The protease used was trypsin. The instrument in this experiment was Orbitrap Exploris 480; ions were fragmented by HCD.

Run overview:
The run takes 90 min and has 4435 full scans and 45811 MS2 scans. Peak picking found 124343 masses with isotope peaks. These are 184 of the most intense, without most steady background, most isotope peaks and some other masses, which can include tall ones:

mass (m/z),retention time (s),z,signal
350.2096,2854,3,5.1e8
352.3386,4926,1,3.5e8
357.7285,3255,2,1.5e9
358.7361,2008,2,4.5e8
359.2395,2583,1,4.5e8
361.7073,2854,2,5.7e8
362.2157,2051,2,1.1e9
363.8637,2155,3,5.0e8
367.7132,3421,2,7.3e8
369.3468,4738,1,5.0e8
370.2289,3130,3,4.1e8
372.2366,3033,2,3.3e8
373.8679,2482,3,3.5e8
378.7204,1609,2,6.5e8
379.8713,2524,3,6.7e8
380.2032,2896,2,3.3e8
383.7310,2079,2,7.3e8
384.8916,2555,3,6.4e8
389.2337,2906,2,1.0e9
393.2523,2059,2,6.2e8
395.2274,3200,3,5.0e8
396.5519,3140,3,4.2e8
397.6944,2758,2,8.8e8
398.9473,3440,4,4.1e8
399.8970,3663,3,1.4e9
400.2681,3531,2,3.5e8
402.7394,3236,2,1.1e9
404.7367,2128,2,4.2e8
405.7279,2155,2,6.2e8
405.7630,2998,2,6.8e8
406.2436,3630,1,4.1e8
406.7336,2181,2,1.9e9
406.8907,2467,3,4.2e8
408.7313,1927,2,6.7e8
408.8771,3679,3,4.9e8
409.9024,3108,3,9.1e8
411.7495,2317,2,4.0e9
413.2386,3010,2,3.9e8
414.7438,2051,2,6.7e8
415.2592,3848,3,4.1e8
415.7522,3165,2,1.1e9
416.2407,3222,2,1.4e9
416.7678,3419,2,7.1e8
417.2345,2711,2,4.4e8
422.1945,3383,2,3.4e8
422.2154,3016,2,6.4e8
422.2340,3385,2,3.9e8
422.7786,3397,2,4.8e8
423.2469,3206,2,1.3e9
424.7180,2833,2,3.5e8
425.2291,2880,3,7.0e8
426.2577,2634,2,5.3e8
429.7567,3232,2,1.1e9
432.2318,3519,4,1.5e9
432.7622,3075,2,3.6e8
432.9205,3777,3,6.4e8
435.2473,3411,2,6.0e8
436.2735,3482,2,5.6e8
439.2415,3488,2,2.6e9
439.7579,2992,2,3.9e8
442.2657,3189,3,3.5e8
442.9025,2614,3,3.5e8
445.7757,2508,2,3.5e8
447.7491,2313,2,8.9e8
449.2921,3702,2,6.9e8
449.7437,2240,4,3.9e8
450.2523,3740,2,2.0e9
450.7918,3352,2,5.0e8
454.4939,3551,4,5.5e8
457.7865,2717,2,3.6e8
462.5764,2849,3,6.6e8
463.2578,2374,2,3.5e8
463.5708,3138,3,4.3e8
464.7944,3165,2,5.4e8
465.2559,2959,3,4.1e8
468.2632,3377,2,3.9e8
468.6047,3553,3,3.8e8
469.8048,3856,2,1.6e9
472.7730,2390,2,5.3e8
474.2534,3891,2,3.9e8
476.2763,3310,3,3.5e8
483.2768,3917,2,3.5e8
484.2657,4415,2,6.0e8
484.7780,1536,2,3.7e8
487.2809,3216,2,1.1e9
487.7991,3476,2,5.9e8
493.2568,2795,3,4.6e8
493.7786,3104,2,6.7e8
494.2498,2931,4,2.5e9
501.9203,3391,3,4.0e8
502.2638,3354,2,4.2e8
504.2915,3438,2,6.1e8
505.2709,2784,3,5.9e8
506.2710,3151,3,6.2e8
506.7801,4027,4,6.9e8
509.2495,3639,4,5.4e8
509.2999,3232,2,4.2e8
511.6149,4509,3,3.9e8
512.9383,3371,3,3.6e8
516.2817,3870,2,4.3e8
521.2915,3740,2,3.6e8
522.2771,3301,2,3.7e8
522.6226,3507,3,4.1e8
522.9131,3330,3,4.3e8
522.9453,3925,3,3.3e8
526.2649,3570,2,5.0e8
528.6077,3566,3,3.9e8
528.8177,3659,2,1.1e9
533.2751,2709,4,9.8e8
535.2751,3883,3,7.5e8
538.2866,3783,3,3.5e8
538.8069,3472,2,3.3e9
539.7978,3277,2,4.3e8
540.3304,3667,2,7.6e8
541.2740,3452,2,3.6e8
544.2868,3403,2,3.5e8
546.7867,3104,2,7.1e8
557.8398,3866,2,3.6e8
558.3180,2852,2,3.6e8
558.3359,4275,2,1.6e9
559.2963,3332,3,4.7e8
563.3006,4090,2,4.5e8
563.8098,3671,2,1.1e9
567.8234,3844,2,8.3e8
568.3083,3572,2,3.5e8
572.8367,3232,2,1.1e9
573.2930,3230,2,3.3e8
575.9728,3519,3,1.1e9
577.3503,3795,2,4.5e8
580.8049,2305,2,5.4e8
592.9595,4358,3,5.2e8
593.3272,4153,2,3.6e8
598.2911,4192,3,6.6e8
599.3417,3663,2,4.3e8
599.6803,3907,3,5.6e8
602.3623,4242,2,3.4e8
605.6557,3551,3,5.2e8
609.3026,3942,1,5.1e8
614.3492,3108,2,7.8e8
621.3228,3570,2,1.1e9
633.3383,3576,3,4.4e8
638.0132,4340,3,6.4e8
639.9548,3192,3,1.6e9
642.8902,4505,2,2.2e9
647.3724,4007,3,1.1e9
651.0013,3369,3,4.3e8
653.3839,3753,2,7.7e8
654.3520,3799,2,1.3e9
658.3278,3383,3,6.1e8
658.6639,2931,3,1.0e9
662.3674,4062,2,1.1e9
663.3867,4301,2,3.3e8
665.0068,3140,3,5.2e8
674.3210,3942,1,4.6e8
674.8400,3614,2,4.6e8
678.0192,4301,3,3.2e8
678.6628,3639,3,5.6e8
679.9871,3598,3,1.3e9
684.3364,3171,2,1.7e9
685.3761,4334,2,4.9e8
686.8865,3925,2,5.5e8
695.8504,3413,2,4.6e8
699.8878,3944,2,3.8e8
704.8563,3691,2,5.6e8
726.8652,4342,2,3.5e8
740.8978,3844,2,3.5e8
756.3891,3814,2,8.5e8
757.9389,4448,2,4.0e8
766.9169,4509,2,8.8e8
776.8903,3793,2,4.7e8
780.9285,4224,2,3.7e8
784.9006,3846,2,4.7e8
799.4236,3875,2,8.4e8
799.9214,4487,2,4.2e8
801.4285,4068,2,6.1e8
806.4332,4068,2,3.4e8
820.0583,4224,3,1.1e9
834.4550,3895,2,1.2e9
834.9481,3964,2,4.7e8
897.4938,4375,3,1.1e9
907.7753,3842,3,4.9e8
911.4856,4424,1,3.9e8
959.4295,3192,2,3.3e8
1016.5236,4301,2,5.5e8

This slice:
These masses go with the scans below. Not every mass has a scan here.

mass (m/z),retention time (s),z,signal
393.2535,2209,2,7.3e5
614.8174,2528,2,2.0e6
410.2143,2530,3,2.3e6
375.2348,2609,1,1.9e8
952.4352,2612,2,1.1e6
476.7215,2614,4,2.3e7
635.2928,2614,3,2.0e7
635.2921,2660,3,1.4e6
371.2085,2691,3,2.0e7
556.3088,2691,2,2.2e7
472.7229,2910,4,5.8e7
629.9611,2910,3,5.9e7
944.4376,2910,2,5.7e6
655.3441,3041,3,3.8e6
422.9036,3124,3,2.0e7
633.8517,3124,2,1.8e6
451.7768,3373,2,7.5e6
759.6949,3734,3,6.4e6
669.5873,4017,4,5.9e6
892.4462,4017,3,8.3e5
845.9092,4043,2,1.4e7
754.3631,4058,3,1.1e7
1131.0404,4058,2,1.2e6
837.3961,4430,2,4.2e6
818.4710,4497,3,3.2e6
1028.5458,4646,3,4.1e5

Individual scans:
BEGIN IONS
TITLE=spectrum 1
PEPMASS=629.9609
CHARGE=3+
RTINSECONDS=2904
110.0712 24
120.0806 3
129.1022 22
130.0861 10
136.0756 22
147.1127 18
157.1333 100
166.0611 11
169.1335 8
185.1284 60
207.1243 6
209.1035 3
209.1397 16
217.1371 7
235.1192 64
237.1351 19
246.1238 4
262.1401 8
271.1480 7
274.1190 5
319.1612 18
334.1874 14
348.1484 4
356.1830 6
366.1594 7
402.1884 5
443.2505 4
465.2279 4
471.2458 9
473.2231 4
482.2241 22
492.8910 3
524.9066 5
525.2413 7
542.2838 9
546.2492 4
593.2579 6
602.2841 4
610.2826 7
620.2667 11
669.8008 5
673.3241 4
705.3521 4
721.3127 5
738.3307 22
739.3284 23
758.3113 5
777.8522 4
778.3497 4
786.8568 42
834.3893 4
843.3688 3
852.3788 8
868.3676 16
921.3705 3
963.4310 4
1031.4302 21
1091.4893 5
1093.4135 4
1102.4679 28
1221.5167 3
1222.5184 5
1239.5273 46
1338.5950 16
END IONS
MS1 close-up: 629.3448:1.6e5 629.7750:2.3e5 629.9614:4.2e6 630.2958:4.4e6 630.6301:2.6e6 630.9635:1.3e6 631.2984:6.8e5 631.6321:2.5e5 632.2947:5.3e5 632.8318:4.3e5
ID: ALMPHVHAYEEQYGDK (prob. 99%)
Annotation: 110.0712 [Imm-H] | 129.1022 [y1-H2O] | 130.0861 [y1-NH3] | 136.0756 [Imm-Y] | 147.1127 [y1] | 157.1333 [a2] | 185.1284 [b2] | 207.1243 [internal PH-CO] | 209.1035 [internal HA] | 209.1397 [internal HV-CO] | 235.1192 [internal PH] | 237.1351 [internal HV] | 262.1401 [y2] | 319.1612 [y3] | 334.1874 [internal PHV] | 366.1594 [internal MPH] | 465.2279 [internal MPHV] | 471.2458 [internal PHVH] | 482.2241 [y4] | 524.9066 [y13 3+] | 525.2413 [y13 3+ isotope] | 542.2838 [internal PHVHA] | 593.2579 [y5-NH3] | 610.2826 [y5] | 620.2667 [y10 2+] | 669.8008 [y11 2+] | 721.3127 [y6-H2O] | 738.3307 [y12 2+] | 739.3284 [y6] | 777.8522 [y13-H2O 2+] | 778.3497 [y13-NH3 2+] | 786.8568 [y13 2+] | 843.3688 [y14-H2O 2+] | 852.3788 [y14 2+] | 868.3676 [y7] | 1031.4302 [y8] | 1102.4679 [y9] | 1221.5167 [y10-H2O] | 1239.5273 [y10] | 1338.5950 [y11]

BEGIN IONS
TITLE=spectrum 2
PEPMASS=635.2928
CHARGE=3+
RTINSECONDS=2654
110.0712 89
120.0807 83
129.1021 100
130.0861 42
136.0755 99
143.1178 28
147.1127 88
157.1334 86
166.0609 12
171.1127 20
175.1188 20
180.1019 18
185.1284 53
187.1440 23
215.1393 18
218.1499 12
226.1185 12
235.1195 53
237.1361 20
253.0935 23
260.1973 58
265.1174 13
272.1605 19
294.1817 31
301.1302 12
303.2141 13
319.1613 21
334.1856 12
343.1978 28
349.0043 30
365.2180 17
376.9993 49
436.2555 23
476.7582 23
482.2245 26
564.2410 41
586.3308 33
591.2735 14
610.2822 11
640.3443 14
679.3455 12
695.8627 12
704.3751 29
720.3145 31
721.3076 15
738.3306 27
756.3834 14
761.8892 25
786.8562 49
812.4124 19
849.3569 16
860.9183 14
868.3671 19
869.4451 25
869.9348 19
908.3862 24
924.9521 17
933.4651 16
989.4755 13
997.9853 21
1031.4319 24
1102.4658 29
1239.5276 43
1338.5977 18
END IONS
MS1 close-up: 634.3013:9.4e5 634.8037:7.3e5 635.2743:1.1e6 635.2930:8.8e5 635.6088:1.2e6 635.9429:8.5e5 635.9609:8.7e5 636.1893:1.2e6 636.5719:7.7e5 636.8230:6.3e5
Relative to scan 1, this peptide measures about 16.00 Da heavier. Shared peaks include that scan's y5, y7, y8, y9, y10, y11, y12 2+ and y13 2+.
ID: ALM[Oxidation]PHVHAYEEQYGDK (prob. 99%)
Annotation: 110.0712 [Imm-H] | 129.1021 [y1-H2O] | 130.0861 [y1-NH3] | 136.0755 [Imm-Y] | 147.1127 [y1] | 157.1334 [a2] | 185.1284 [b2] | 319.1613 [y3] | 334.1856 [internal PHV] | 365.2180 [b4-CH4SO] | 482.2245 [y4] | 610.2822 [y5] | 738.3306 [y12 2+] | 786.8562 [y13 2+] | 868.3671 [y7] | 1031.4319 [y8] | 1102.4658 [y9] | 1239.5276 [y10] | 1338.5977 [y11]
Probable second peptide in the scan: ATYHYTGNFEENDTNK, 3+, precursor 635.27. Ions: 591.2735 [y5] | 720.3145 [y6] | 849.3569 [y7] | 908.3862 [b8]

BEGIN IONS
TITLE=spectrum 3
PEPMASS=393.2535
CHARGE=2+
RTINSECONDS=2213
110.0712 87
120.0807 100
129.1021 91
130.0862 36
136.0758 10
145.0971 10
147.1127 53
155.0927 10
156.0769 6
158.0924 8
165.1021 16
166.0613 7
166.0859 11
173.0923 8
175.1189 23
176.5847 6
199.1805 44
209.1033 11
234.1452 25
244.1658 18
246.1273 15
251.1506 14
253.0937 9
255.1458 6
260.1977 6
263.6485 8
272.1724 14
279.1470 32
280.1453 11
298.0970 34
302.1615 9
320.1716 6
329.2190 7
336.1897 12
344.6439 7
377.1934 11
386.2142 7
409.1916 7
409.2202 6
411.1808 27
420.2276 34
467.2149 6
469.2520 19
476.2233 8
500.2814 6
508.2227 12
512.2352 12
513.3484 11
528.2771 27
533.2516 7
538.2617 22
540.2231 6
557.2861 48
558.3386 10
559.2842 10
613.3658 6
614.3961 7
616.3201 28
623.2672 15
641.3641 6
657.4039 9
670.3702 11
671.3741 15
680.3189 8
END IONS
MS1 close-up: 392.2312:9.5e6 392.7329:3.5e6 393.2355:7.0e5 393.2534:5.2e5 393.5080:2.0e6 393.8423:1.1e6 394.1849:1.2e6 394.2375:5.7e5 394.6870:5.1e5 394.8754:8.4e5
ID: none found

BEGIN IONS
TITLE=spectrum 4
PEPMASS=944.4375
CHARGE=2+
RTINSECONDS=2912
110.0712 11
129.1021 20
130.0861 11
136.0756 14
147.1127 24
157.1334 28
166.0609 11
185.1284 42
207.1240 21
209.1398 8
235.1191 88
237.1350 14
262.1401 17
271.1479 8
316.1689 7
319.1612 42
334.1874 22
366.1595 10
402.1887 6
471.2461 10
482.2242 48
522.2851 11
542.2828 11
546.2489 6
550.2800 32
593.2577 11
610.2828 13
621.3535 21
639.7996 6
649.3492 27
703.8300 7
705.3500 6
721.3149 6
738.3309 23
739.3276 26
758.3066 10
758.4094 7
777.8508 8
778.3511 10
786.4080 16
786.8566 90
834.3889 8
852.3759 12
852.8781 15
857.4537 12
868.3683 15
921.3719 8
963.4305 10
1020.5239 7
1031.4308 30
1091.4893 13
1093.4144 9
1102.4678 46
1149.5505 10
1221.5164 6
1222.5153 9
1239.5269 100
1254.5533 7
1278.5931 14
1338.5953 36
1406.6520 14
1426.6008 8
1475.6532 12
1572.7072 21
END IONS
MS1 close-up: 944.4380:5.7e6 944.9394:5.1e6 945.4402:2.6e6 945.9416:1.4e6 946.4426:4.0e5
The same neutral mass as scan 1, at another charge and at about the same time. Recurring here: that scan's y7, y8, y9, y10, y11, y12 2+, y13 2+ and y14 2+.
ID: ALMPHVHAYEEQYGDK (prob. 99%)
Annotation: 110.0712 [Imm-H] | 129.1021 [y1-H2O] | 130.0861 [y1-NH3] | 136.0756 [Imm-Y] | 147.1127 [y1] | 157.1334 [a2] | 185.1284 [b2] | 207.1240 [internal PH-CO] | 209.1398 [internal HV-CO] | 235.1191 [internal PH] | 237.1350 [internal HV] | 262.1401 [y2] | 316.1689 [b3] | 319.1612 [y3] | 334.1874 [internal PHV] | 366.1595 [internal MPH] | 471.2461 [internal PHVH] | 482.2242 [y4] | 522.2851 [a5] | 542.2828 [internal PHVHA] | 550.2800 [b5] | 593.2577 [y5-NH3] | 610.2828 [y5] | 621.3535 [a6] | 639.7996 [b11 2+] | 649.3492 [b6] | 703.8300 [b12 2+] | 705.3500 [internal PHVHAY] | 721.3149 [y6-H2O] | 738.3309 [y12 2+] | 739.3276 [y6] | 758.4094 [a7] | 777.8508 [y13-H2O 2+] | 778.3511 [y13-NH3 2+] | 786.4080 [b7] | 786.8566 [y13 2+] | 852.3759 [y14 2+] | 852.8781 [y14 2+ isotope] | 868.3683 [y7] | 1031.4308 [y8] | 1102.4678 [y9] | 1149.5505 [b10] | 1221.5164 [y10-H2O] | 1222.5153 [y10-H2O isotope] | 1239.5269 [y10] | 1278.5931 [b11] | 1338.5953 [y11] | 1406.6520 [b12] | 1475.6532 [y12] | 1572.7072 [y13]

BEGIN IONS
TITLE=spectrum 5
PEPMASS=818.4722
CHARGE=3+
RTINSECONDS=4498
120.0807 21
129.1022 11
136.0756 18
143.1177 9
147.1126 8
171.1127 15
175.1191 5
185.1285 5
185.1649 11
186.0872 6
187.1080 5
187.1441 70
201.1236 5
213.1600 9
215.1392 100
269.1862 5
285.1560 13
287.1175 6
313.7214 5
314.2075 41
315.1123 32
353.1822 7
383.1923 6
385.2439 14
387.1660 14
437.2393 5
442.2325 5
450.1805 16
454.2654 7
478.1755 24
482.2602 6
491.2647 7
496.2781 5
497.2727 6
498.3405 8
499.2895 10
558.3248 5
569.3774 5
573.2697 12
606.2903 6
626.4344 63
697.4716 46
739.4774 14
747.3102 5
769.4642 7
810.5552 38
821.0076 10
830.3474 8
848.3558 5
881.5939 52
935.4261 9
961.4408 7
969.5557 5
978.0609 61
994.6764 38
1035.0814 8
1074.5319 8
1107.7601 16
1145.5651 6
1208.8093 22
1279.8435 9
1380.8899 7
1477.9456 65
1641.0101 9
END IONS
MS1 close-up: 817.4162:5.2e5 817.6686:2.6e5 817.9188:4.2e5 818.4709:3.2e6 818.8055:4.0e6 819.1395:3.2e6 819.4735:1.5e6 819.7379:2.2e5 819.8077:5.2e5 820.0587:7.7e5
ID: TLVANPGC[Carbamidomethyl]YPTATLLALAPLLRK (prob. 99%)
Annotation: 129.1022 [y1-H2O] | 136.0756 [Imm-Y] | 143.1177 [internal VA-CO] | 147.1126 [y1] | 171.1127 [internal VA] | 185.1285 [internal LA] | 185.1649 [internal LV-CO] | 186.0872 [internal AN] | 187.1441 [a2] | 213.1600 [internal LV] | 215.1392 [b2] | 285.1560 [internal VAN] | 313.7214 [y5 2+] | 314.2075 [b3] | 315.1123 [internal PGC[Carbamidomethyl]] | 385.2439 [b4] | 478.1755 [internal PGC[Carbamidomethyl]Y] | 482.2602 [b5-NH3] | 499.2895 [b5] | 626.4344 [y5] | 697.4716 [y6] | 739.4774 [y14 2+] | 810.5552 [y7] | 821.0076 [y15 2+] | 881.5939 [y8] | 969.5557 [y18-NH3 2+] | 978.0609 [y18 2+] | 994.6764 [y9] | 1035.0814 [y19 2+] | 1107.7601 [y10] | 1208.8093 [y11] | 1279.8435 [y12] | 1380.8899 [y13] | 1477.9456 [y14] | 1641.0101 [y15]

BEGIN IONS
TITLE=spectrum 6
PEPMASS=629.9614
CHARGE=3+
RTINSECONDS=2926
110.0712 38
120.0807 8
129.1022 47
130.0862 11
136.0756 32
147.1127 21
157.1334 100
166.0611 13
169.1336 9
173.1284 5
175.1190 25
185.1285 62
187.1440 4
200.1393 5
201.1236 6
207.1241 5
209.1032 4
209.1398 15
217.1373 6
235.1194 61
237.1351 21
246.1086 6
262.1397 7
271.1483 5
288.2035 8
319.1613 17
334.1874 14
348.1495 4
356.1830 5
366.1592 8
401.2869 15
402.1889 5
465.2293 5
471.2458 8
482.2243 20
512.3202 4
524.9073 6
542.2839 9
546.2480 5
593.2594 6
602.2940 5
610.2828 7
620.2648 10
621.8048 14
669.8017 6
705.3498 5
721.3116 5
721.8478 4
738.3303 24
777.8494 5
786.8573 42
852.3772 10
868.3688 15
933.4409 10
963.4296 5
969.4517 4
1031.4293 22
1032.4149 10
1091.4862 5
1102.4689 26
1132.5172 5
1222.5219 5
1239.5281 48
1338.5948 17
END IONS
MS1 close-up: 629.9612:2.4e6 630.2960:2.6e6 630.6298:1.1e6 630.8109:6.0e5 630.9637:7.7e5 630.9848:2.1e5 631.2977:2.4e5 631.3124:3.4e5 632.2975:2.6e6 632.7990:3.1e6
The same precursor as scan 1 and at about the same time. Shared peaks include that scan's y10, y10 2+, y11, y11 2+, y12 2+, y13 2+, y13 3+ and y14 2+.
ID: ALMPHVHAYEEQYGDK (prob. 99%)
Annotation: 110.0712 [Imm-H] | 129.1022 [y1-H2O] | 130.0862 [y1-NH3] | 136.0756 [Imm-Y] | 147.1127 [y1] | 157.1334 [a2] | 185.1285 [b2] | 207.1241 [internal PH-CO] | 209.1032 [internal HA] | 209.1398 [internal HV-CO] | 235.1194 [internal PH] | 237.1351 [internal HV] | 262.1397 [y2] | 319.1613 [y3] | 334.1874 [internal PHV] | 366.1592 [internal MPH] | 465.2293 [internal MPHV] | 471.2458 [internal PHVH] | 482.2243 [y4] | 524.9073 [y13 3+] | 542.2839 [internal PHVHA] | 593.2594 [y5-NH3] | 610.2828 [y5] | 620.2648 [y10 2+] | 669.8017 [y11 2+] | 705.3498 [internal PHVHAY] | 721.3116 [y6-H2O] | 738.3303 [y12 2+] | 777.8494 [y13-H2O 2+] | 786.8573 [y13 2+] | 852.3772 [y14 2+] | 868.3688 [y7] | 1031.4293 [y8] | 1102.4689 [y9] | 1239.5281 [y10] | 1338.5948 [y11]

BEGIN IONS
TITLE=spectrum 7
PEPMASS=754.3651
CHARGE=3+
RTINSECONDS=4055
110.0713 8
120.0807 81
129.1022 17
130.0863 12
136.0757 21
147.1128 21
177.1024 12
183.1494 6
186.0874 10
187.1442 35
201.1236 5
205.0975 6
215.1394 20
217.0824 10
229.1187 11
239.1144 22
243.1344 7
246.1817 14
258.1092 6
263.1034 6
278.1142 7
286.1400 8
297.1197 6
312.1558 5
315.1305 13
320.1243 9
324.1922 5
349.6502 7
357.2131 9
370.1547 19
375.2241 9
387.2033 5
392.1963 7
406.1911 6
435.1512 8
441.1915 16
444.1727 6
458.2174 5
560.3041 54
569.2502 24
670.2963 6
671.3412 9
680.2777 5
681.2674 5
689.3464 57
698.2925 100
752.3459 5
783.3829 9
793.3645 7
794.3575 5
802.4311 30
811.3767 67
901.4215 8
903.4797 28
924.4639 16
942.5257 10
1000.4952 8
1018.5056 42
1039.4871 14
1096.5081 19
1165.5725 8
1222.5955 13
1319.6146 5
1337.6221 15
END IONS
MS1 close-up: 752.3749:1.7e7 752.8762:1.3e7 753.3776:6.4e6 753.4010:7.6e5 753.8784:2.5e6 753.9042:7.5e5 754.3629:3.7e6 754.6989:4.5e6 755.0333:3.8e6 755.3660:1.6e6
ID: THMAQEILDGFDTLEGQEVK (prob. 99%)
Annotation: 110.0713 [Imm-H] | 120.0807 [Imm-F] | 129.1022 [y1-H2O] | 130.0863 [y1-NH3] | 147.1128 [y1] | 177.1024 [internal GF-CO] | 186.0874 [internal GQ] | 187.1442 [internal TL-CO] | 201.1236 [internal LD-CO] | 205.0975 [internal GF] | 215.1394 [internal TL] | 217.0824 [internal DT] | 229.1187 [internal LD] | 239.1144 [b2] | 243.1344 [internal EI] | 246.1817 [y2] | 258.1092 [internal QE] | 263.1034 [internal FD] | 286.1400 [internal LDG] | 297.1197 [internal EGQ-H2O] | 315.1305 [internal EGQ] | 320.1243 [internal DGF] | 349.6502 [b6 2+] | 357.2131 [y3-H2O] | 370.1547 [b3] | 375.2241 [y3] | 406.1911 [b7 2+] | 435.1512 [internal DGFD] | 441.1915 [b4] | 444.1727 [internal EGQE] | 560.3041 [y5] | 569.2502 [b5] | 670.2963 [a6] | 671.3412 [y6-H2O] | 680.2777 [b6-H2O] | 681.2674 [b6-NH3] | 689.3464 [y6] | 698.2925 [b6] | 783.3829 [a7] | 793.3645 [b7-H2O] | 794.3575 [b7-NH3] | 802.4311 [y7] | 811.3767 [b7] | 903.4797 [y8] | 924.4639 [b8] | 1000.4952 [y9-H2O] | 1018.5056 [y9] | 1039.4871 [b9] | 1096.5081 [b10] | 1165.5725 [y10] | 1222.5955 [y11] | 1319.6146 [y12-H2O] | 1337.6221 [y12]

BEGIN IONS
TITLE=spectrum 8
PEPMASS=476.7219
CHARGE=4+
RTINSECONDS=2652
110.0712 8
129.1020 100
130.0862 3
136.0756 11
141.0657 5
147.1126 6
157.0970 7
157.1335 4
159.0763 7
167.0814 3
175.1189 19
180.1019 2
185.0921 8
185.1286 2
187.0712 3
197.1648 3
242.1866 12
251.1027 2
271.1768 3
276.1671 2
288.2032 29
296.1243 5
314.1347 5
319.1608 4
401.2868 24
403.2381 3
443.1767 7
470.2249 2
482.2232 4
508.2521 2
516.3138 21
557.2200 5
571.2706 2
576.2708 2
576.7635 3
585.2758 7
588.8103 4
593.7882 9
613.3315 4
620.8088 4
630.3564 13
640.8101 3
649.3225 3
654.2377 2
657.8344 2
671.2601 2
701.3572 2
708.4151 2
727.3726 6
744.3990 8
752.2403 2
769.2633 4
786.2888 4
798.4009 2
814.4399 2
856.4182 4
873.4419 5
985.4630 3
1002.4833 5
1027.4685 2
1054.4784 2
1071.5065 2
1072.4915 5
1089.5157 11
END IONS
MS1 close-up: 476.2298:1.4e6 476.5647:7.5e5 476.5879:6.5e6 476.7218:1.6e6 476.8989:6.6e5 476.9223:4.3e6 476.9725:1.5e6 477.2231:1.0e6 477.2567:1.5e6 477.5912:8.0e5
Same neutral mass as scan 2, at another charge and at about the same time. Shared peaks include that scan's b2, y1, y3 and y4.
ID: ALM[Oxidation]PHVHAYEEQYGDK (prob. 90%)
Annotation: 110.0712 [Imm-H] | 129.1020 [y1-H2O] | 130.0862 [y1-NH3] | 136.0756 [Imm-Y] | 147.1126 [y1] | 157.1335 [a2] | 185.1286 [b2] | 319.1608 [y3] | 482.2232 [y4] | 873.4419 [b8]
Probable second peptide in the scan: LKPSEENNDILR, 3+, precursor 476.59. Ions: 175.1189 [y1] | 242.1866 [b2] | 288.2032 [y2] | 401.2868 [y3] | 516.3138 [y4] | 630.3564 [y5] | 744.3990 [y6] | 798.4009 [b7] | 1002.4833 [y8] | 1027.4685 [b9] | 1089.5157 [y9]

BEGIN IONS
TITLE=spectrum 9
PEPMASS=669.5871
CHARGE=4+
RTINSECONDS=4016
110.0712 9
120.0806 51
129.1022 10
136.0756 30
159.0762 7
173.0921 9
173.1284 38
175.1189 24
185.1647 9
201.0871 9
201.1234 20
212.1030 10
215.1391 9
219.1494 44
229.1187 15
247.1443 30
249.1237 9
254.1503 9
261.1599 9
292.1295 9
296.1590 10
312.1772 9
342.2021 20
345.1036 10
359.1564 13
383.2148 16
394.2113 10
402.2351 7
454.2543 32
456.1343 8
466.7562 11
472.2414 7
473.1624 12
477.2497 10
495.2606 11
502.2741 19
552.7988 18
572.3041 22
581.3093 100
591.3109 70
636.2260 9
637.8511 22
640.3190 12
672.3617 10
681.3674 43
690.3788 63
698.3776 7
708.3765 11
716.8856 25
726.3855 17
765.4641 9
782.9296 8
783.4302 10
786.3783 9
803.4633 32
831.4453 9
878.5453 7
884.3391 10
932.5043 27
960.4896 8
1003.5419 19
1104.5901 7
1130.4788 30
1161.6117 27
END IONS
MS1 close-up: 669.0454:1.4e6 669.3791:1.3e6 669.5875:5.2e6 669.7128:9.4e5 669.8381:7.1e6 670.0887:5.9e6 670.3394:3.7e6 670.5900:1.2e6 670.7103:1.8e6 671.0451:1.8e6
ID: FVFTYQGDGDLASIGTAEIVHAAHR (prob. 99%)
Annotation: 110.0712 [Imm-H] | 120.0806 [Imm-F] | 136.0756 [Imm-Y] | 159.0762 [internal AS] | 173.0921 [internal TA] | 173.1284 [internal SI-CO] | 175.1189 [y1] | 201.0871 [internal AE] | 201.1234 [internal SI] | 219.1494 [a2] | 229.1187 [internal DL] | 247.1443 [b2] | 249.1237 [internal FT] | 292.1295 [internal YQ] | 296.1590 [y5 2+] | 312.1772 [y2] | 342.2021 [internal EIV] | 345.1036 [internal GDGD] | 359.1564 [internal GTAE] | 383.2148 [y3] | 394.2113 [b3] | 402.2351 [y7 2+] | 454.2543 [y4] | 466.7562 [y8 2+] | 477.2497 [b4-H2O] | 495.2606 [b4] | 502.2741 [y9 2+] | 552.7988 [y10 2+] | 572.3041 [y11-H2O 2+] | 581.3093 [y11 2+] | 591.3109 [y5] | 637.8511 [y12 2+] | 640.3190 [b5-H2O] | 672.3617 [y13-H2O 2+] | 681.3674 [y13 2+] | 690.3788 [y6] | 708.3765 [y14-NH3 2+] | 716.8856 [y14 2+] | 786.3783 [b6] | 803.4633 [y7] | 932.5043 [y8] | 1003.5419 [y9] | 1104.5901 [y10] | 1130.4788 [b10] | 1161.6117 [y11]

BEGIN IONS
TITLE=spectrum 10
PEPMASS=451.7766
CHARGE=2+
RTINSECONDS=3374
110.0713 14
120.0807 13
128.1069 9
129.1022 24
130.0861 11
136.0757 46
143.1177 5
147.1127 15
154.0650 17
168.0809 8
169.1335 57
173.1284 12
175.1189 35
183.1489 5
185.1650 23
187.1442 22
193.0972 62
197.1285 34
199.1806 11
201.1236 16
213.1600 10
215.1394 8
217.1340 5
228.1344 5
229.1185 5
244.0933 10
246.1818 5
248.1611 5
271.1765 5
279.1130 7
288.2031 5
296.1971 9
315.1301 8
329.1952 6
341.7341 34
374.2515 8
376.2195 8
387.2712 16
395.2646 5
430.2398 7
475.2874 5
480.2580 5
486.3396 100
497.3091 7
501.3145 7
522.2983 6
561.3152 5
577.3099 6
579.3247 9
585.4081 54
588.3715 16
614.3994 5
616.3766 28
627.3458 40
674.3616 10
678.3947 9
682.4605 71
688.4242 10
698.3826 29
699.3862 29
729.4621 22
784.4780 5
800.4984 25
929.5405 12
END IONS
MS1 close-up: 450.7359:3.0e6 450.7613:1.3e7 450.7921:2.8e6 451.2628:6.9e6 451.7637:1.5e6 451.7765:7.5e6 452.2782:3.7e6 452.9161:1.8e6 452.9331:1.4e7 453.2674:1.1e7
ID: GYPVVVIR (prob. 99%)
Annotation: 136.0757 [Imm-Y] | 175.1189 [y1] | 193.0972 [a2] | 271.1765 [y2-NH3] | 288.2031 [y2] | 296.1971 [internal PVV] | 341.7341 [y6 2+] | 387.2712 [y3] | 395.2646 [internal PVVV] | 486.3396 [y4] | 585.4081 [y5] | 682.4605 [y6]

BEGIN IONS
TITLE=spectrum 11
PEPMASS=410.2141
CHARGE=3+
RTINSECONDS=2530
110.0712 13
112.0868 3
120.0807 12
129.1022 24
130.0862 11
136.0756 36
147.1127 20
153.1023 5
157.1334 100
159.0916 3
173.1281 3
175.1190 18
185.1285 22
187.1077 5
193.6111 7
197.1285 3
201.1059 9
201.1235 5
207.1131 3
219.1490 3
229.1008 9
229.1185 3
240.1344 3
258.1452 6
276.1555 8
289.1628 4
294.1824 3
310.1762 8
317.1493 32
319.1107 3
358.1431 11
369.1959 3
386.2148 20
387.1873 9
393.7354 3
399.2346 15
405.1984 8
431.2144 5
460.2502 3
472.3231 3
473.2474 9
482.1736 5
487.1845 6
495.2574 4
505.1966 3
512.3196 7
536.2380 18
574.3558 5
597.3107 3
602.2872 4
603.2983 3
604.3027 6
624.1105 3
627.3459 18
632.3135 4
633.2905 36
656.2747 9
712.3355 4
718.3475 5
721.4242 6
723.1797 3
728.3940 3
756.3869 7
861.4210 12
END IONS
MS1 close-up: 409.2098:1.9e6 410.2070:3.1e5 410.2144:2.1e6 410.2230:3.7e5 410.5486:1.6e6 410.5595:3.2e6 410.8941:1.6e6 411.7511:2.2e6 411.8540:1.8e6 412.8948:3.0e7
ID: RLELDESPNR (prob. 99%)
Annotation: 112.0868 [Imm-R-NH3] | 175.1190 [y1] | 193.6111 [y3 2+] | 289.1628 [y2] | 386.2148 [y3] | 399.2346 [b3] | 473.2474 [y4] | 512.3196 [b4] | 602.2872 [y5] | 627.3459 [b5] | 728.3940 [a6] | 756.3869 [b6]

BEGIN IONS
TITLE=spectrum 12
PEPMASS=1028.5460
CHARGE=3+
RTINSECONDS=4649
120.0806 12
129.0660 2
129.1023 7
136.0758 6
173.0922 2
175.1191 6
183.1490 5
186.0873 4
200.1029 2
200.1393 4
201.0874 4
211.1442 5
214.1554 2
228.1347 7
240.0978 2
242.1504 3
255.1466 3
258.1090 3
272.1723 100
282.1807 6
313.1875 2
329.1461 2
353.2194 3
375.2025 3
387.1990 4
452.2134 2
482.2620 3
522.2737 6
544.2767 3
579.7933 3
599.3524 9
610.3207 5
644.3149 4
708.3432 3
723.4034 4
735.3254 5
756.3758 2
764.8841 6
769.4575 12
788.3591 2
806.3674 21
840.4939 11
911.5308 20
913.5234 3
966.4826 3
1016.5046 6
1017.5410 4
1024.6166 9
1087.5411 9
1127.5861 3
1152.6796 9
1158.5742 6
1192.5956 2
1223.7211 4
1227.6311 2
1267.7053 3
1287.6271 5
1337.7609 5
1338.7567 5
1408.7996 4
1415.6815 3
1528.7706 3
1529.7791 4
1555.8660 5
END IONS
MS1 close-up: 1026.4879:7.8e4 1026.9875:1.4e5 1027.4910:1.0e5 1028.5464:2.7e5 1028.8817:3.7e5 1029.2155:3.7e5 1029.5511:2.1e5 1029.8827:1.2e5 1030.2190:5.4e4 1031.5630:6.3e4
ID: KQEDSFAPLAAEQLFANAQIAAGIIVDPR (prob. 99%)
Annotation: 120.0806 [b2-H2O 2+] | 129.0660 [internal AG] | 173.0922 [internal AE-CO] | 175.1191 [y1] | 183.1490 [internal PL-CO] | 186.0873 [internal AN] | 200.1029 [internal AQ] | 201.0874 [internal AE] | 211.1442 [internal PL] | 214.1554 [internal QL-CO] | 240.0978 [internal QE-H2O] | 242.1504 [internal QL] | 255.1466 [y2-NH3] | 258.1090 [internal QE] | 272.1723 [y2] | 282.1807 [internal APL] | 313.1875 [internal AQI] | 329.1461 [internal AEQ] | 353.2194 [internal APLA] | 387.1990 [y3] | 452.2134 [b8 2+] | 482.2620 [internal PLAAE] | 544.2767 [b10 2+] | 579.7933 [b11 2+] | 599.3524 [y5] | 610.3207 [internal PLAAEQ] | 644.3149 [b12 2+] | 708.3432 [b13 2+] | 735.3254 [b6] | 756.3758 [b14-NH3 2+] | 764.8841 [b14 2+] | 769.4575 [y7] | 788.3591 [b7-H2O] | 806.3674 [b7] | 840.4939 [y8] | 911.5308 [y9] | 966.4826 [b18 2+] | 1016.5046 [b9] | 1024.6166 [y10] | 1087.5411 [b10] | 1152.6796 [y11] | 1158.5742 [b11] | 1223.7211 [y12] | 1287.6271 [b12] | 1337.7609 [y13] | 1338.7567 [y13 isotope] | 1408.7996 [y14] | 1415.6815 [b13] | 1528.7706 [b14] | 1529.7791 [b14 isotope] | 1555.8660 [y15]

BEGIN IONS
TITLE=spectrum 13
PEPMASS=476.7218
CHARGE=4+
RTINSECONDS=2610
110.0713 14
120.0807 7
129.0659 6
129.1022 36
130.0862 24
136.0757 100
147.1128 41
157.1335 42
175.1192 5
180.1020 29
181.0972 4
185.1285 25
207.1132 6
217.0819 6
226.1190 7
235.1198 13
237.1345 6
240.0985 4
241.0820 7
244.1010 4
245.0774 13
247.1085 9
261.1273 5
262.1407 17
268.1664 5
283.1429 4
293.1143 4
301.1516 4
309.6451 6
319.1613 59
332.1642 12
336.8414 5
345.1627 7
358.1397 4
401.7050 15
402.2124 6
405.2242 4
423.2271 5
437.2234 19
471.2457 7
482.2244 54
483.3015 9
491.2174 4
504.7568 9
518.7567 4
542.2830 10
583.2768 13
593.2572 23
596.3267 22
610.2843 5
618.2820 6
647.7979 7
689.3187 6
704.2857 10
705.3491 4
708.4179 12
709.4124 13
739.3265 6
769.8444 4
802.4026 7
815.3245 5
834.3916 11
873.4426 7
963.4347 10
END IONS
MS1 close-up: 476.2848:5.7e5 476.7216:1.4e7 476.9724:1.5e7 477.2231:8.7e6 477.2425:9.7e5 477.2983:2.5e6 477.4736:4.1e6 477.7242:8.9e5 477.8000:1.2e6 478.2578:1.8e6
Same precursor as scan 8. Shared peaks include scan 8's b2, b8, y1, y3 and y4.
ID: ALM[Oxidation]PHVHAYEEQYGDK (prob. 99%)
Annotation: 110.0713 [Imm-H] | 129.1022 [y1-H2O] | 130.0862 [y1-NH3] | 136.0757 [Imm-Y] | 147.1128 [y1] | 157.1335 [a2] | 185.1285 [b2] | 235.1198 [internal PH] | 237.1345 [internal HV] | 261.1273 [internal LM[Oxidation]] | 262.1407 [y2] | 268.1664 [b3-CH4SO] | 293.1143 [internal YE] | 301.1516 [y3-H2O] | 319.1613 [y3] | 332.1642 [b3] | 401.7050 [b7 2+] | 437.2234 [b8 2+] | 471.2457 [internal PHVH] | 482.2244 [y4] | 518.7567 [b9 2+] | 542.2830 [internal PHVHA] | 583.2768 [b10 2+] | 593.2572 [y5-NH3] | 610.2843 [y5] | 647.7979 [b11 2+] | 705.3491 [internal PHVHAY] | 739.3265 [y6] | 802.4026 [b7] | 873.4426 [b8]

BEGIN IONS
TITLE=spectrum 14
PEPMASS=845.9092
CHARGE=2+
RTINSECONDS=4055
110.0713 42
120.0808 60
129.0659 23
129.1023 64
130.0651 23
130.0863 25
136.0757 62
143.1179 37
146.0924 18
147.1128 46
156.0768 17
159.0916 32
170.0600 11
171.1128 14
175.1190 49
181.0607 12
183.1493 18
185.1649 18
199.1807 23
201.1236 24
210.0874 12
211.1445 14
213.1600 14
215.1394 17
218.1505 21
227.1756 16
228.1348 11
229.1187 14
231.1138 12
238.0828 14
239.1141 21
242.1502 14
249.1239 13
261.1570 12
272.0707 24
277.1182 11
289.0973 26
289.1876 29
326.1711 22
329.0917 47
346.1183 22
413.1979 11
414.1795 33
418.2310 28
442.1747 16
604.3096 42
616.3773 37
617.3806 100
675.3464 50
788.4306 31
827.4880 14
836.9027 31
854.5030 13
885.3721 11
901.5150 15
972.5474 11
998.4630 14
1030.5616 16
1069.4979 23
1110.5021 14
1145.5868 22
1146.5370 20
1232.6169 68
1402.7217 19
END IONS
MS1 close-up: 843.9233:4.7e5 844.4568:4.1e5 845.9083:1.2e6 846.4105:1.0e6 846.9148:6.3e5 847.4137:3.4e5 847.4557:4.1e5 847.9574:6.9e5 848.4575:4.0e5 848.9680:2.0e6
ID: QC[Carbamidomethyl]GISDELLAWEAAK (prob. 99%)
Annotation: 129.1023 [y1-H2O] | 130.0863 [y1-NH3] | 143.1179 [internal GI-CO] | 147.1128 [y1] | 159.0916 [Imm-W] | 171.1128 [internal GI] | 199.1807 [internal LL-CO] | 201.1236 [y2-NH3] | 218.1505 [y2] | 227.1756 [internal LL] | 272.0707 [b2-NH3] | 289.0973 [b2] | 289.1876 [y3] | 329.0917 [b3-NH3] | 346.1183 [b3] | 418.2310 [y4] | 442.1747 [b4-NH3] | 604.3096 [y5] | 675.3464 [y6] | 788.4306 [y7] | 836.9027 [precursor-H2O 2+] | 885.3721 [b8-H2O] | 901.5150 [y8] | 998.4630 [b9-H2O] | 1030.5616 [y9] | 1069.4979 [b10-H2O] | 1145.5868 [y10] | 1232.6169 [y11] | 1402.7217 [y13]

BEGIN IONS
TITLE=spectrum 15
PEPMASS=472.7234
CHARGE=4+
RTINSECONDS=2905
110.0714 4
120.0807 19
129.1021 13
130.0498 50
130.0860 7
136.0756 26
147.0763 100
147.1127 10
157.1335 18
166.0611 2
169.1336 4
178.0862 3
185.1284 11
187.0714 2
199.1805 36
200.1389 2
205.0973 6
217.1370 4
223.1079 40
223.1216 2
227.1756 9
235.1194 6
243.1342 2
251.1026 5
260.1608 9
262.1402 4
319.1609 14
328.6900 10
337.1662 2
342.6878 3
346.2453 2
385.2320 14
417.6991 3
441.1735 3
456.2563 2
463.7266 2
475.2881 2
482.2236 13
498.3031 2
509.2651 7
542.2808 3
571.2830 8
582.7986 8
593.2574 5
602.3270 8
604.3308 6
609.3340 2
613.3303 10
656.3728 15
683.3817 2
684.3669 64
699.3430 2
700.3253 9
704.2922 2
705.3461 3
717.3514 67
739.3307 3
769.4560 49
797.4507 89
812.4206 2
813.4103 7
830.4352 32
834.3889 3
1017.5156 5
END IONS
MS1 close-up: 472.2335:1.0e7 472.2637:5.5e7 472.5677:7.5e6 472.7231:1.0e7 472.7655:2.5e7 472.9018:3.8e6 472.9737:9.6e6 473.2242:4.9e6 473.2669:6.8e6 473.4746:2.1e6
The same neutral mass as scan 6, in a different charge state and at about the same time. Recurring here: that scan's b2, y1, y2, y3 and y4.
ID: ALMPHVHAYEEQYGDK (prob. 90%)
Annotation: 110.0714 [Imm-H] | 129.1021 [y1-H2O] | 130.0860 [y1-NH3] | 136.0756 [Imm-Y] | 147.1127 [y1] | 157.1335 [a2] | 185.1284 [b2] | 262.1402 [y2] | 319.1609 [y3] | 482.2236 [y4] | 593.2574 [y5-NH3] | 739.3307 [y6]

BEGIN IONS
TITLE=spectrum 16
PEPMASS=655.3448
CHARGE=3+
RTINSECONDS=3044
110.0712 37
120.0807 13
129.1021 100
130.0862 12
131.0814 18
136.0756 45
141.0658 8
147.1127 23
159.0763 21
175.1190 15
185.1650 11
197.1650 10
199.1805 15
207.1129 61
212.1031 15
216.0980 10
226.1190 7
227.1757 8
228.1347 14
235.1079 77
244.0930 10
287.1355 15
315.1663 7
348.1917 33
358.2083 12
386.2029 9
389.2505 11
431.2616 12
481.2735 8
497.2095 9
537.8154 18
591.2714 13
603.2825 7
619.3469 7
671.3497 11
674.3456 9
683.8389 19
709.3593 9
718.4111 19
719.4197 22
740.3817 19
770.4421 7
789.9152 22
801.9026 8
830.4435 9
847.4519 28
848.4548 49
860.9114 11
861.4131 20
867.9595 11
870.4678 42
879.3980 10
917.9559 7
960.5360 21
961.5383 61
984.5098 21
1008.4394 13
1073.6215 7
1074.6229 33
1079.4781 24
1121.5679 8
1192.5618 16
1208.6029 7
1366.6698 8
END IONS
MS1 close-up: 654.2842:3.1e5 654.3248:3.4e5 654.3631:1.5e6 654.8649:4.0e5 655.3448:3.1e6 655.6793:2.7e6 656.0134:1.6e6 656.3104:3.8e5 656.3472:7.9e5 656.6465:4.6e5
ID: ASAGVVISASHNPVQDNGIK (prob. 99%)
Annotation: 110.0712 [Imm-H] | 129.1021 [y1-H2O] | 130.0862 [y1-NH3] | 131.0814 [a2] | 141.0658 [b2-H2O] | 147.1127 [y1] | 159.0763 [b2] | 212.1031 [b3-H2O] | 216.0980 [internal SAG] | 228.1347 [internal AGV] | 287.1355 [b4] | 315.1663 [internal SAGV] | 358.2083 [a5] | 386.2029 [b5] | 431.2616 [y4] | 674.3456 [y6] | 683.8389 [y13 2+] | 740.3817 [y14 2+] | 789.9152 [y15 2+] | 830.4435 [y16-H2O 2+] | 867.9595 [y17 2+] | 870.4678 [y8] | 984.5098 [y9] | 1121.5679 [y10] | 1208.6029 [y11] | 1366.6698 [y13]
Probable second peptide in the scan: KITADQLLAEC[Carbamidomethyl]KEEASR, 3+, precursor 654.67. Ions: 175.1190 [y1] | 591.2714 [y5] | 770.4421 [b7] | 879.3980 [y7] | 1008.4394 [y8] | 1079.4781 [y9] | 1192.5618 [y10]

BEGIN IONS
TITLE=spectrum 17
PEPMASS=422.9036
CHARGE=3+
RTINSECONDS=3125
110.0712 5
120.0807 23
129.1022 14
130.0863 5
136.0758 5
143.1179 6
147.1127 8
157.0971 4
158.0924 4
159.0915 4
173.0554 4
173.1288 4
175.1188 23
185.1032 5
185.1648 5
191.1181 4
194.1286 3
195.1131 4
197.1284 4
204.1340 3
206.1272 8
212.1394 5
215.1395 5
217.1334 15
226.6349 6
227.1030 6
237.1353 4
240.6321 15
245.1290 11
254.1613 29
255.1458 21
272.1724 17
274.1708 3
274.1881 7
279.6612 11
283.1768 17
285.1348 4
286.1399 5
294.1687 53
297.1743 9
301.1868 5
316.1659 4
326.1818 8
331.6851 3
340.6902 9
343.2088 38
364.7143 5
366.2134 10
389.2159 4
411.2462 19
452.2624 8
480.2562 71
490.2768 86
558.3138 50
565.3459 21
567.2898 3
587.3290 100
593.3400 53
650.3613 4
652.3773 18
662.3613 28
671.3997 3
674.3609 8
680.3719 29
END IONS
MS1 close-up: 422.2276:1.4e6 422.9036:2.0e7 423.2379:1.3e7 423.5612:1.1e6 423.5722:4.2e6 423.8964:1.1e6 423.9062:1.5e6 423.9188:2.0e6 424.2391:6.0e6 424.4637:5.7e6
ID: PRPELSPFAPR (prob. 99%)
Annotation: 120.0807 [Imm-F] | 158.0924 [y1-NH3] | 175.1188 [y1] | 217.1334 [internal PF-CO] | 227.1030 [internal PE] | 237.1353 [b2-NH3] | 240.6321 [b4 2+] | 245.1290 [internal PF] | 254.1613 [b2] | 255.1458 [y2-NH3] | 272.1724 [y2] | 294.1687 [y5 2+] | 297.1743 [b5 2+] | 316.1659 [internal PFA] | 326.1818 [y3-NH3] | 331.6851 [b6-H2O 2+] | 340.6902 [b6 2+] | 343.2088 [y3] | 389.2159 [b7 2+] | 452.2624 [a4] | 480.2562 [b4] | 490.2768 [y4] | 565.3459 [a5] | 587.3290 [y5] | 593.3400 [b5] | 652.3773 [a6] | 662.3613 [b6-H2O] | 674.3609 [y6] | 680.3719 [b6]

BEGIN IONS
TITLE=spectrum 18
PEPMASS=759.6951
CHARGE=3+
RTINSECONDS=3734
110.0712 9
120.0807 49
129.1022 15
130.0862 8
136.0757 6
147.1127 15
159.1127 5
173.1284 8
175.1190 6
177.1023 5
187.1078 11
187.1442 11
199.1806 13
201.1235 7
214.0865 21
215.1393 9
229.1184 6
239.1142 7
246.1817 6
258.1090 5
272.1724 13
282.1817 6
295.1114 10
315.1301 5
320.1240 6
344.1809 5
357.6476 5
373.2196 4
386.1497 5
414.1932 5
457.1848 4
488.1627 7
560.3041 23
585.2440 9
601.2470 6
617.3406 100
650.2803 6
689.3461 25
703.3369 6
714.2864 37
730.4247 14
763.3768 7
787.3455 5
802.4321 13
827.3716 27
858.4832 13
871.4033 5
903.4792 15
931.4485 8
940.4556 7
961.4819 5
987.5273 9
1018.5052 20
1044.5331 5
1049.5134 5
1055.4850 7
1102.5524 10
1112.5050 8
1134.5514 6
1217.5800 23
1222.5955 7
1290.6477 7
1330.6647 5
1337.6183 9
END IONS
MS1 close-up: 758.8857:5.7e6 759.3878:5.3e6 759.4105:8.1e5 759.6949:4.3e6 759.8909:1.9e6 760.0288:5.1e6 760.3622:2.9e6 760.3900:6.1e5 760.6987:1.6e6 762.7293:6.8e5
Relative to scan 7, this peptide measures about 15.99 Da heavier. The peaks in common include scan 7's y2, y5, y6, y7, y8, y9, y11 and y12. Shifted by that mass, divided by the ion's charge: that scan's b3 to 386.1497, b4 to 457.1848, b5 to 585.2440, b6 to 714.2864, b6 2+ to 357.6476.
ID: THM[Oxidation]AQEILDGFDTLEGQEVK (prob. 99%)
Annotation: 110.0712 [Imm-H] | 120.0807 [Imm-F] | 129.1022 [y1-H2O] | 130.0862 [y1-NH3] | 147.1127 [y1] | 187.1442 [internal TL-CO] | 201.1235 [internal LD-CO] | 215.1393 [internal TL] | 229.1184 [internal LD] | 239.1142 [b2] | 246.1817 [y2] | 258.1090 [internal QE] | 315.1301 [internal EGQ] | 320.1240 [internal DGF] | 344.1809 [internal TLE] | 357.6476 [b6 2+] | 386.1497 [b3] | 414.1932 [b7 2+] | 457.1848 [b4] | 560.3041 [y5] | 585.2440 [b5] | 689.3461 [y6] | 714.2864 [b6] | 763.3768 [b7-CH4SO] | 802.4321 [y7] | 827.3716 [b7] | 903.4792 [y8] | 940.4556 [b8] | 1018.5052 [y9] | 1055.4850 [b9] | 1112.5050 [b10] | 1222.5955 [y11] | 1337.6183 [y12]
Probable second peptide in the scan: VSIDDEQIPFTPR, 2+, precursor 758.89. Ions: 175.1190 [y1] | 187.1078 [b2] | 272.1724 [y2] | 373.2196 [y3] | 617.3406 [y5] | 730.4247 [y6] | 787.3455 [b7] | 858.4832 [y7] | 987.5273 [y8] | 1102.5524 [y9] | 1217.5800 [y10] | 1330.6647 [y11]

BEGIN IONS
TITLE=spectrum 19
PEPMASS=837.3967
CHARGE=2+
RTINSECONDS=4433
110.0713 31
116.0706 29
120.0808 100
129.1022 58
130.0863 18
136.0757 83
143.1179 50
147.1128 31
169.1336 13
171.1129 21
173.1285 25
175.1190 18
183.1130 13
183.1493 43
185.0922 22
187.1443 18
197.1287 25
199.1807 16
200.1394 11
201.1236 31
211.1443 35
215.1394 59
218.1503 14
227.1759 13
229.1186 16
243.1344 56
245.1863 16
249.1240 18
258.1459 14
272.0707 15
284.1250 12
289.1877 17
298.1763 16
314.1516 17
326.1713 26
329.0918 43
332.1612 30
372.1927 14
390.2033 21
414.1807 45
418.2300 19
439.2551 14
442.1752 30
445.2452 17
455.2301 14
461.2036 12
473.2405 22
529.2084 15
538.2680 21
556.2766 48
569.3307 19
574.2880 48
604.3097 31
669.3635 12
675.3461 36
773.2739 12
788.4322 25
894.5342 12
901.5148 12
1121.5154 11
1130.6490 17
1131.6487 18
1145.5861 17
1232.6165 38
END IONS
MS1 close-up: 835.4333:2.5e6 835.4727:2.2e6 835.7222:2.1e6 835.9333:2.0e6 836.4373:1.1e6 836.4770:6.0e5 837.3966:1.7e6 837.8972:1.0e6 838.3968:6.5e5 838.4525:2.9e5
Against scan 14, the neutral mass is about 17.03 Da lighter. The peaks in common include scan 14's y3, y4, y5, y6, y7, y8, y10 and y11. Moved by the same mass: that scan's b2 to 272.0707, b3 to 329.0918.
ID: [Gln->pyro-Glu]-QC[Carbamidomethyl]GISDELLAWEAAK (prob. 99%)
Annotation: 129.1022 [y1-H2O] | 130.0863 [y1-NH3] | 147.1128 [y1] | 200.1394 [y2-H2O] | 201.1236 [y2-NH3] | 218.1503 [y2] | 258.1459 [internal GIS] | 272.0707 [b2] | 289.1877 [y3] | 329.0918 [b3] | 414.1807 [a4] | 418.2300 [y4] | 442.1752 [b4] | 529.2084 [b5] | 604.3097 [y5] | 675.3461 [y6] | 773.2739 [b7] | 788.4322 [y7] | 901.5148 [y8] | 1145.5861 [y10] | 1232.6165 [y11]

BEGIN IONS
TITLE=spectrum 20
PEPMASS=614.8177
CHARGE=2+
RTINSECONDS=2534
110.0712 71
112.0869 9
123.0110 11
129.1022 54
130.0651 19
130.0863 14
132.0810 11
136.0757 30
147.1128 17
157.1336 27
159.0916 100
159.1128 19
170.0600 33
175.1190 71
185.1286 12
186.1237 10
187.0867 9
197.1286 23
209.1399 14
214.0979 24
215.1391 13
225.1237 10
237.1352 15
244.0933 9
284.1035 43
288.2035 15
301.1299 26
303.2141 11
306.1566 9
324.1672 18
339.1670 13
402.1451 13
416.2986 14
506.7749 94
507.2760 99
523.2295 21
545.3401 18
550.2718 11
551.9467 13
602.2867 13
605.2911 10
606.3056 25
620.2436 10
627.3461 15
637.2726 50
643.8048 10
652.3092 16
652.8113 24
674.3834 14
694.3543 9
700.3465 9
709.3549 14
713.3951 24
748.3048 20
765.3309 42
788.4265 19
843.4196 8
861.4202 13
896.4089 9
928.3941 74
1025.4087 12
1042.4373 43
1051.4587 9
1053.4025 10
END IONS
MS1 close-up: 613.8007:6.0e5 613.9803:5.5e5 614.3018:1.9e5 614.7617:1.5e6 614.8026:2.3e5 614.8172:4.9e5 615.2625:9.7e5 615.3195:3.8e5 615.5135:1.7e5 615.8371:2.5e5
Same neutral mass as scan 11, at another charge and at about the same time. Recurring here: scan 11's b5, y1 and y5.
ID: RLELDESPNR (prob. 90%)
Annotation: 112.0869 [Imm-R-NH3] | 175.1190 [y1] | 602.2867 [y5] | 606.3056 [precursor-NH3 2+] | 627.3461 [b5] | 843.4196 [b7]

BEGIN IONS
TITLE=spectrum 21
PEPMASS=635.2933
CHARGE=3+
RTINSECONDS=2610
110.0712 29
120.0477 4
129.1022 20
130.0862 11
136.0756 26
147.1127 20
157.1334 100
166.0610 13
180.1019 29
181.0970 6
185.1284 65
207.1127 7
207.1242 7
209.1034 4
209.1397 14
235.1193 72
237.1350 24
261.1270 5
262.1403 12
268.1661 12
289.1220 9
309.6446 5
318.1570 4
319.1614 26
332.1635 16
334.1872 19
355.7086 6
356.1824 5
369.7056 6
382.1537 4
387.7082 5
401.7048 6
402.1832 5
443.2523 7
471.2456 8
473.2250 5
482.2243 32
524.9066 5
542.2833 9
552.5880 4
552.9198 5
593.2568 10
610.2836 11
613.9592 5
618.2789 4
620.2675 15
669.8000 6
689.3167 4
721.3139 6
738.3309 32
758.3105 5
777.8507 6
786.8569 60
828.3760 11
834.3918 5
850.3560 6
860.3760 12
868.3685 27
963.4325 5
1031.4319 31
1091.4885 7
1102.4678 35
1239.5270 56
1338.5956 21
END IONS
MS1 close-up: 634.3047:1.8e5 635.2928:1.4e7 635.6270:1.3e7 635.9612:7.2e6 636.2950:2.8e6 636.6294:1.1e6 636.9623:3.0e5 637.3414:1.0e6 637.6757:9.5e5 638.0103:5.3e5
Same neutral mass as scan 13, at another charge and at about the same time. Recurring here: scan 13's b2, b3, b7 2+, y1, y2, y3, y4 and y5.
ID: ALM[Oxidation]PHVHAYEEQYGDK (prob. 99%)
Annotation: 110.0712 [Imm-H] | 129.1022 [y1-H2O] | 130.0862 [y1-NH3] | 136.0756 [Imm-Y] | 147.1127 [y1] | 157.1334 [a2] | 185.1284 [b2] | 207.1242 [internal PH-CO] | 209.1034 [internal HA] | 209.1397 [internal HV-CO] | 235.1193 [internal PH] | 237.1350 [internal HV] | 261.1270 [internal LM[Oxidation]] | 262.1403 [y2] | 268.1661 [b3-CH4SO] | 319.1614 [y3] | 332.1635 [b3] | 334.1872 [internal PHV] | 382.1537 [internal M[Oxidation]PH] | 401.7048 [b7 2+] | 471.2456 [internal PHVH] | 482.2243 [y4] | 524.9066 [y13 3+] | 542.2833 [internal PHVHA] | 593.2568 [y5-NH3] | 610.2836 [y5] | 613.9592 [precursor-CH4SO 3+] | 620.2675 [y10 2+] | 669.8000 [y11 2+] | 721.3139 [y6-H2O] | 738.3309 [y12 2+] | 777.8507 [y13-H2O 2+] | 786.8569 [y13 2+] | 828.3760 [y14-CH4SO 2+] | 850.3560 [y7-H2O] | 860.3760 [y14 2+] | 868.3685 [y7] | 1031.4319 [y8] | 1102.4678 [y9] | 1239.5270 [y10] | 1338.5956 [y11]

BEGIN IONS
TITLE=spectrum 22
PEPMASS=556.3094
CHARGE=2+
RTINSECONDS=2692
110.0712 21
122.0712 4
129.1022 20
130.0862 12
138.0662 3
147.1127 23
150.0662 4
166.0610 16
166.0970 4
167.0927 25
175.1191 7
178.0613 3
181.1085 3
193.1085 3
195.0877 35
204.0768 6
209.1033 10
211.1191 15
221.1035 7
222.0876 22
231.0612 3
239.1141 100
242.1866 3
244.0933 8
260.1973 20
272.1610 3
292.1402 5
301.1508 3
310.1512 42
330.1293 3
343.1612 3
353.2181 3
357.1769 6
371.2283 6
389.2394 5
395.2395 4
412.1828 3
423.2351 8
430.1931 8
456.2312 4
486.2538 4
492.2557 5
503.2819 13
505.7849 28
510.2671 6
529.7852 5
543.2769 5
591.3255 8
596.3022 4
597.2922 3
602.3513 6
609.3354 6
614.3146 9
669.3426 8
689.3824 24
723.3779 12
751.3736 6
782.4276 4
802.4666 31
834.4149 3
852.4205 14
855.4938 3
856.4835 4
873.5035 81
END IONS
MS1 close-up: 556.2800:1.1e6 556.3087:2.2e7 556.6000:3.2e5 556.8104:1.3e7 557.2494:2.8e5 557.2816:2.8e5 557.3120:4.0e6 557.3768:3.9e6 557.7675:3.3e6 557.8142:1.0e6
ID: THALSVNELK (prob. 99%)
Annotation: 110.0712 [Imm-H] | 129.1022 [y1-H2O] | 130.0862 [y1-NH3] | 147.1127 [y1] | 181.1085 [internal HA-CO] | 209.1033 [internal HA] | 211.1191 [a2] | 221.1035 [b2-H2O] | 239.1141 [b2] | 242.1866 [y2-H2O] | 244.0933 [internal NE] | 260.1973 [y2] | 272.1610 [internal ALS] | 292.1402 [b3-H2O] | 301.1508 [internal SVN] | 310.1512 [b3] | 343.1612 [internal VNE] | 357.1769 [internal NEL] | 371.2283 [y3-H2O] | 389.2394 [y3] | 395.2395 [a4] | 423.2351 [b4] | 430.1931 [internal SVNE] | 486.2538 [y4-NH3] | 492.2557 [b5-H2O] | 503.2819 [y4] | 505.7849 [y9 2+] | 510.2671 [b5] | 591.3255 [b6-H2O] | 602.3513 [y5] | 609.3354 [b6] | 689.3824 [y6] | 723.3779 [b7] | 802.4666 [y7] | 834.4149 [b8-H2O] | 852.4205 [b8] | 855.4938 [y8-H2O] | 856.4835 [y8-NH3] | 873.5035 [y8]

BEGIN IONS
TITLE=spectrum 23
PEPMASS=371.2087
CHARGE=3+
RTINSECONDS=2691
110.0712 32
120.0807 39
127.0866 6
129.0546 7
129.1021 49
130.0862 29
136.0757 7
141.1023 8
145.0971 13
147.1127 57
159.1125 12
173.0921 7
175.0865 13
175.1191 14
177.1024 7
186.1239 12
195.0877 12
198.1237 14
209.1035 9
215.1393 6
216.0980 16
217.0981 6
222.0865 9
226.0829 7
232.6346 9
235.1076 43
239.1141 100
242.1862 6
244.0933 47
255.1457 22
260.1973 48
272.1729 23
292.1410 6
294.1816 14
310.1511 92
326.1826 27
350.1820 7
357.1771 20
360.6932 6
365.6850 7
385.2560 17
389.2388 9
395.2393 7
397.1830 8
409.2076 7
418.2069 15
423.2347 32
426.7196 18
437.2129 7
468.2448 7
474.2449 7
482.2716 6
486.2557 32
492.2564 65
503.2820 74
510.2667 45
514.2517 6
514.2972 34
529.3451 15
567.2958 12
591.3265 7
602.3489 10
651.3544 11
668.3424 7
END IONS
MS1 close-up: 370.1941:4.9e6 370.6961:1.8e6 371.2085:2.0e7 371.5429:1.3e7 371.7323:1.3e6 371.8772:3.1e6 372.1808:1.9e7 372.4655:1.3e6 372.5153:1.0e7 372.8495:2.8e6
The same neutral mass as scan 22, at another charge and at about the same time. Recurring here: that scan's b3, b4, b5, y1, y2, y3, y4 and y5.
ID: THALSVNELK (prob. 99%)
Annotation: 110.0712 [Imm-H] | 129.1021 [y1-H2O] | 130.0862 [y1-NH3] | 147.1127 [y1] | 209.1035 [internal HA] | 216.0980 [internal NE-CO] | 226.0829 [internal NE-H2O] | 239.1141 [b2] | 242.1862 [y2-H2O] | 244.0933 [internal NE] | 260.1973 [y2] | 292.1410 [b3-H2O] | 310.1511 [b3] | 357.1771 [internal NEL] | 389.2388 [y3] | 395.2393 [a4] | 423.2347 [b4] | 482.2716 [a5] | 486.2557 [y4-NH3] | 492.2564 [b5-H2O] | 503.2820 [y4] | 510.2667 [b5] | 591.3265 [b6-H2O] | 602.3489 [y5]

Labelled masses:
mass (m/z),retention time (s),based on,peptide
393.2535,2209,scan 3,unlabelled
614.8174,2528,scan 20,RLELDESPNR
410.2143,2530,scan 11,RLELDESPNR
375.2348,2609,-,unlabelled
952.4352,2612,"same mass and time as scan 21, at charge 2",ALM[Oxidation]PHVHAYEEQYGDK
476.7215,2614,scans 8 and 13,ALM[Oxidation]PHVHAYEEQYGDK
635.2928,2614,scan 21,ALM[Oxidation]PHVHAYEEQYGDK
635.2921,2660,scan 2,ALM[Oxidation]PHVHAYEEQYGDK
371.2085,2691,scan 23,THALSVNELK
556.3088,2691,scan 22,THALSVNELK
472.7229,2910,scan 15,ALMPHVHAYEEQYGDK
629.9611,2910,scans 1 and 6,ALMPHVHAYEEQYGDK
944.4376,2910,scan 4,ALMPHVHAYEEQYGDK
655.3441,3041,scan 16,ASAGVVISASHNPVQDNGIK
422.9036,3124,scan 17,PRPELSPFAPR
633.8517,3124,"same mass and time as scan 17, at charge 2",PRPELSPFAPR
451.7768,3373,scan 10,GYPVVVIR
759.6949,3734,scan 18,THM[Oxidation]AQEILDGFDTLEGQEVK
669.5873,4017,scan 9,FVFTYQGDGDLASIGTAEIVHAAHR
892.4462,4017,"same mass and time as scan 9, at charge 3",FVFTYQGDGDLASIGTAEIVHAAHR
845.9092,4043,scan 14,QC[Carbamidomethyl]GISDELLAWEAAK
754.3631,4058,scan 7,THMAQEILDGFDTLEGQEVK
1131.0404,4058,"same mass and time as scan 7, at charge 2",THMAQEILDGFDTLEGQEVK
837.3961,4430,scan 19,[Gln->pyro-Glu]-QC[Carbamidomethyl]GISDELLAWEAAK
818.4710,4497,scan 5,TLVANPGC[Carbamidomethyl]YPTATLLALAPLLRK
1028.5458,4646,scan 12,KQEDSFAPLAAEQLFANAQIAAGIIVDPR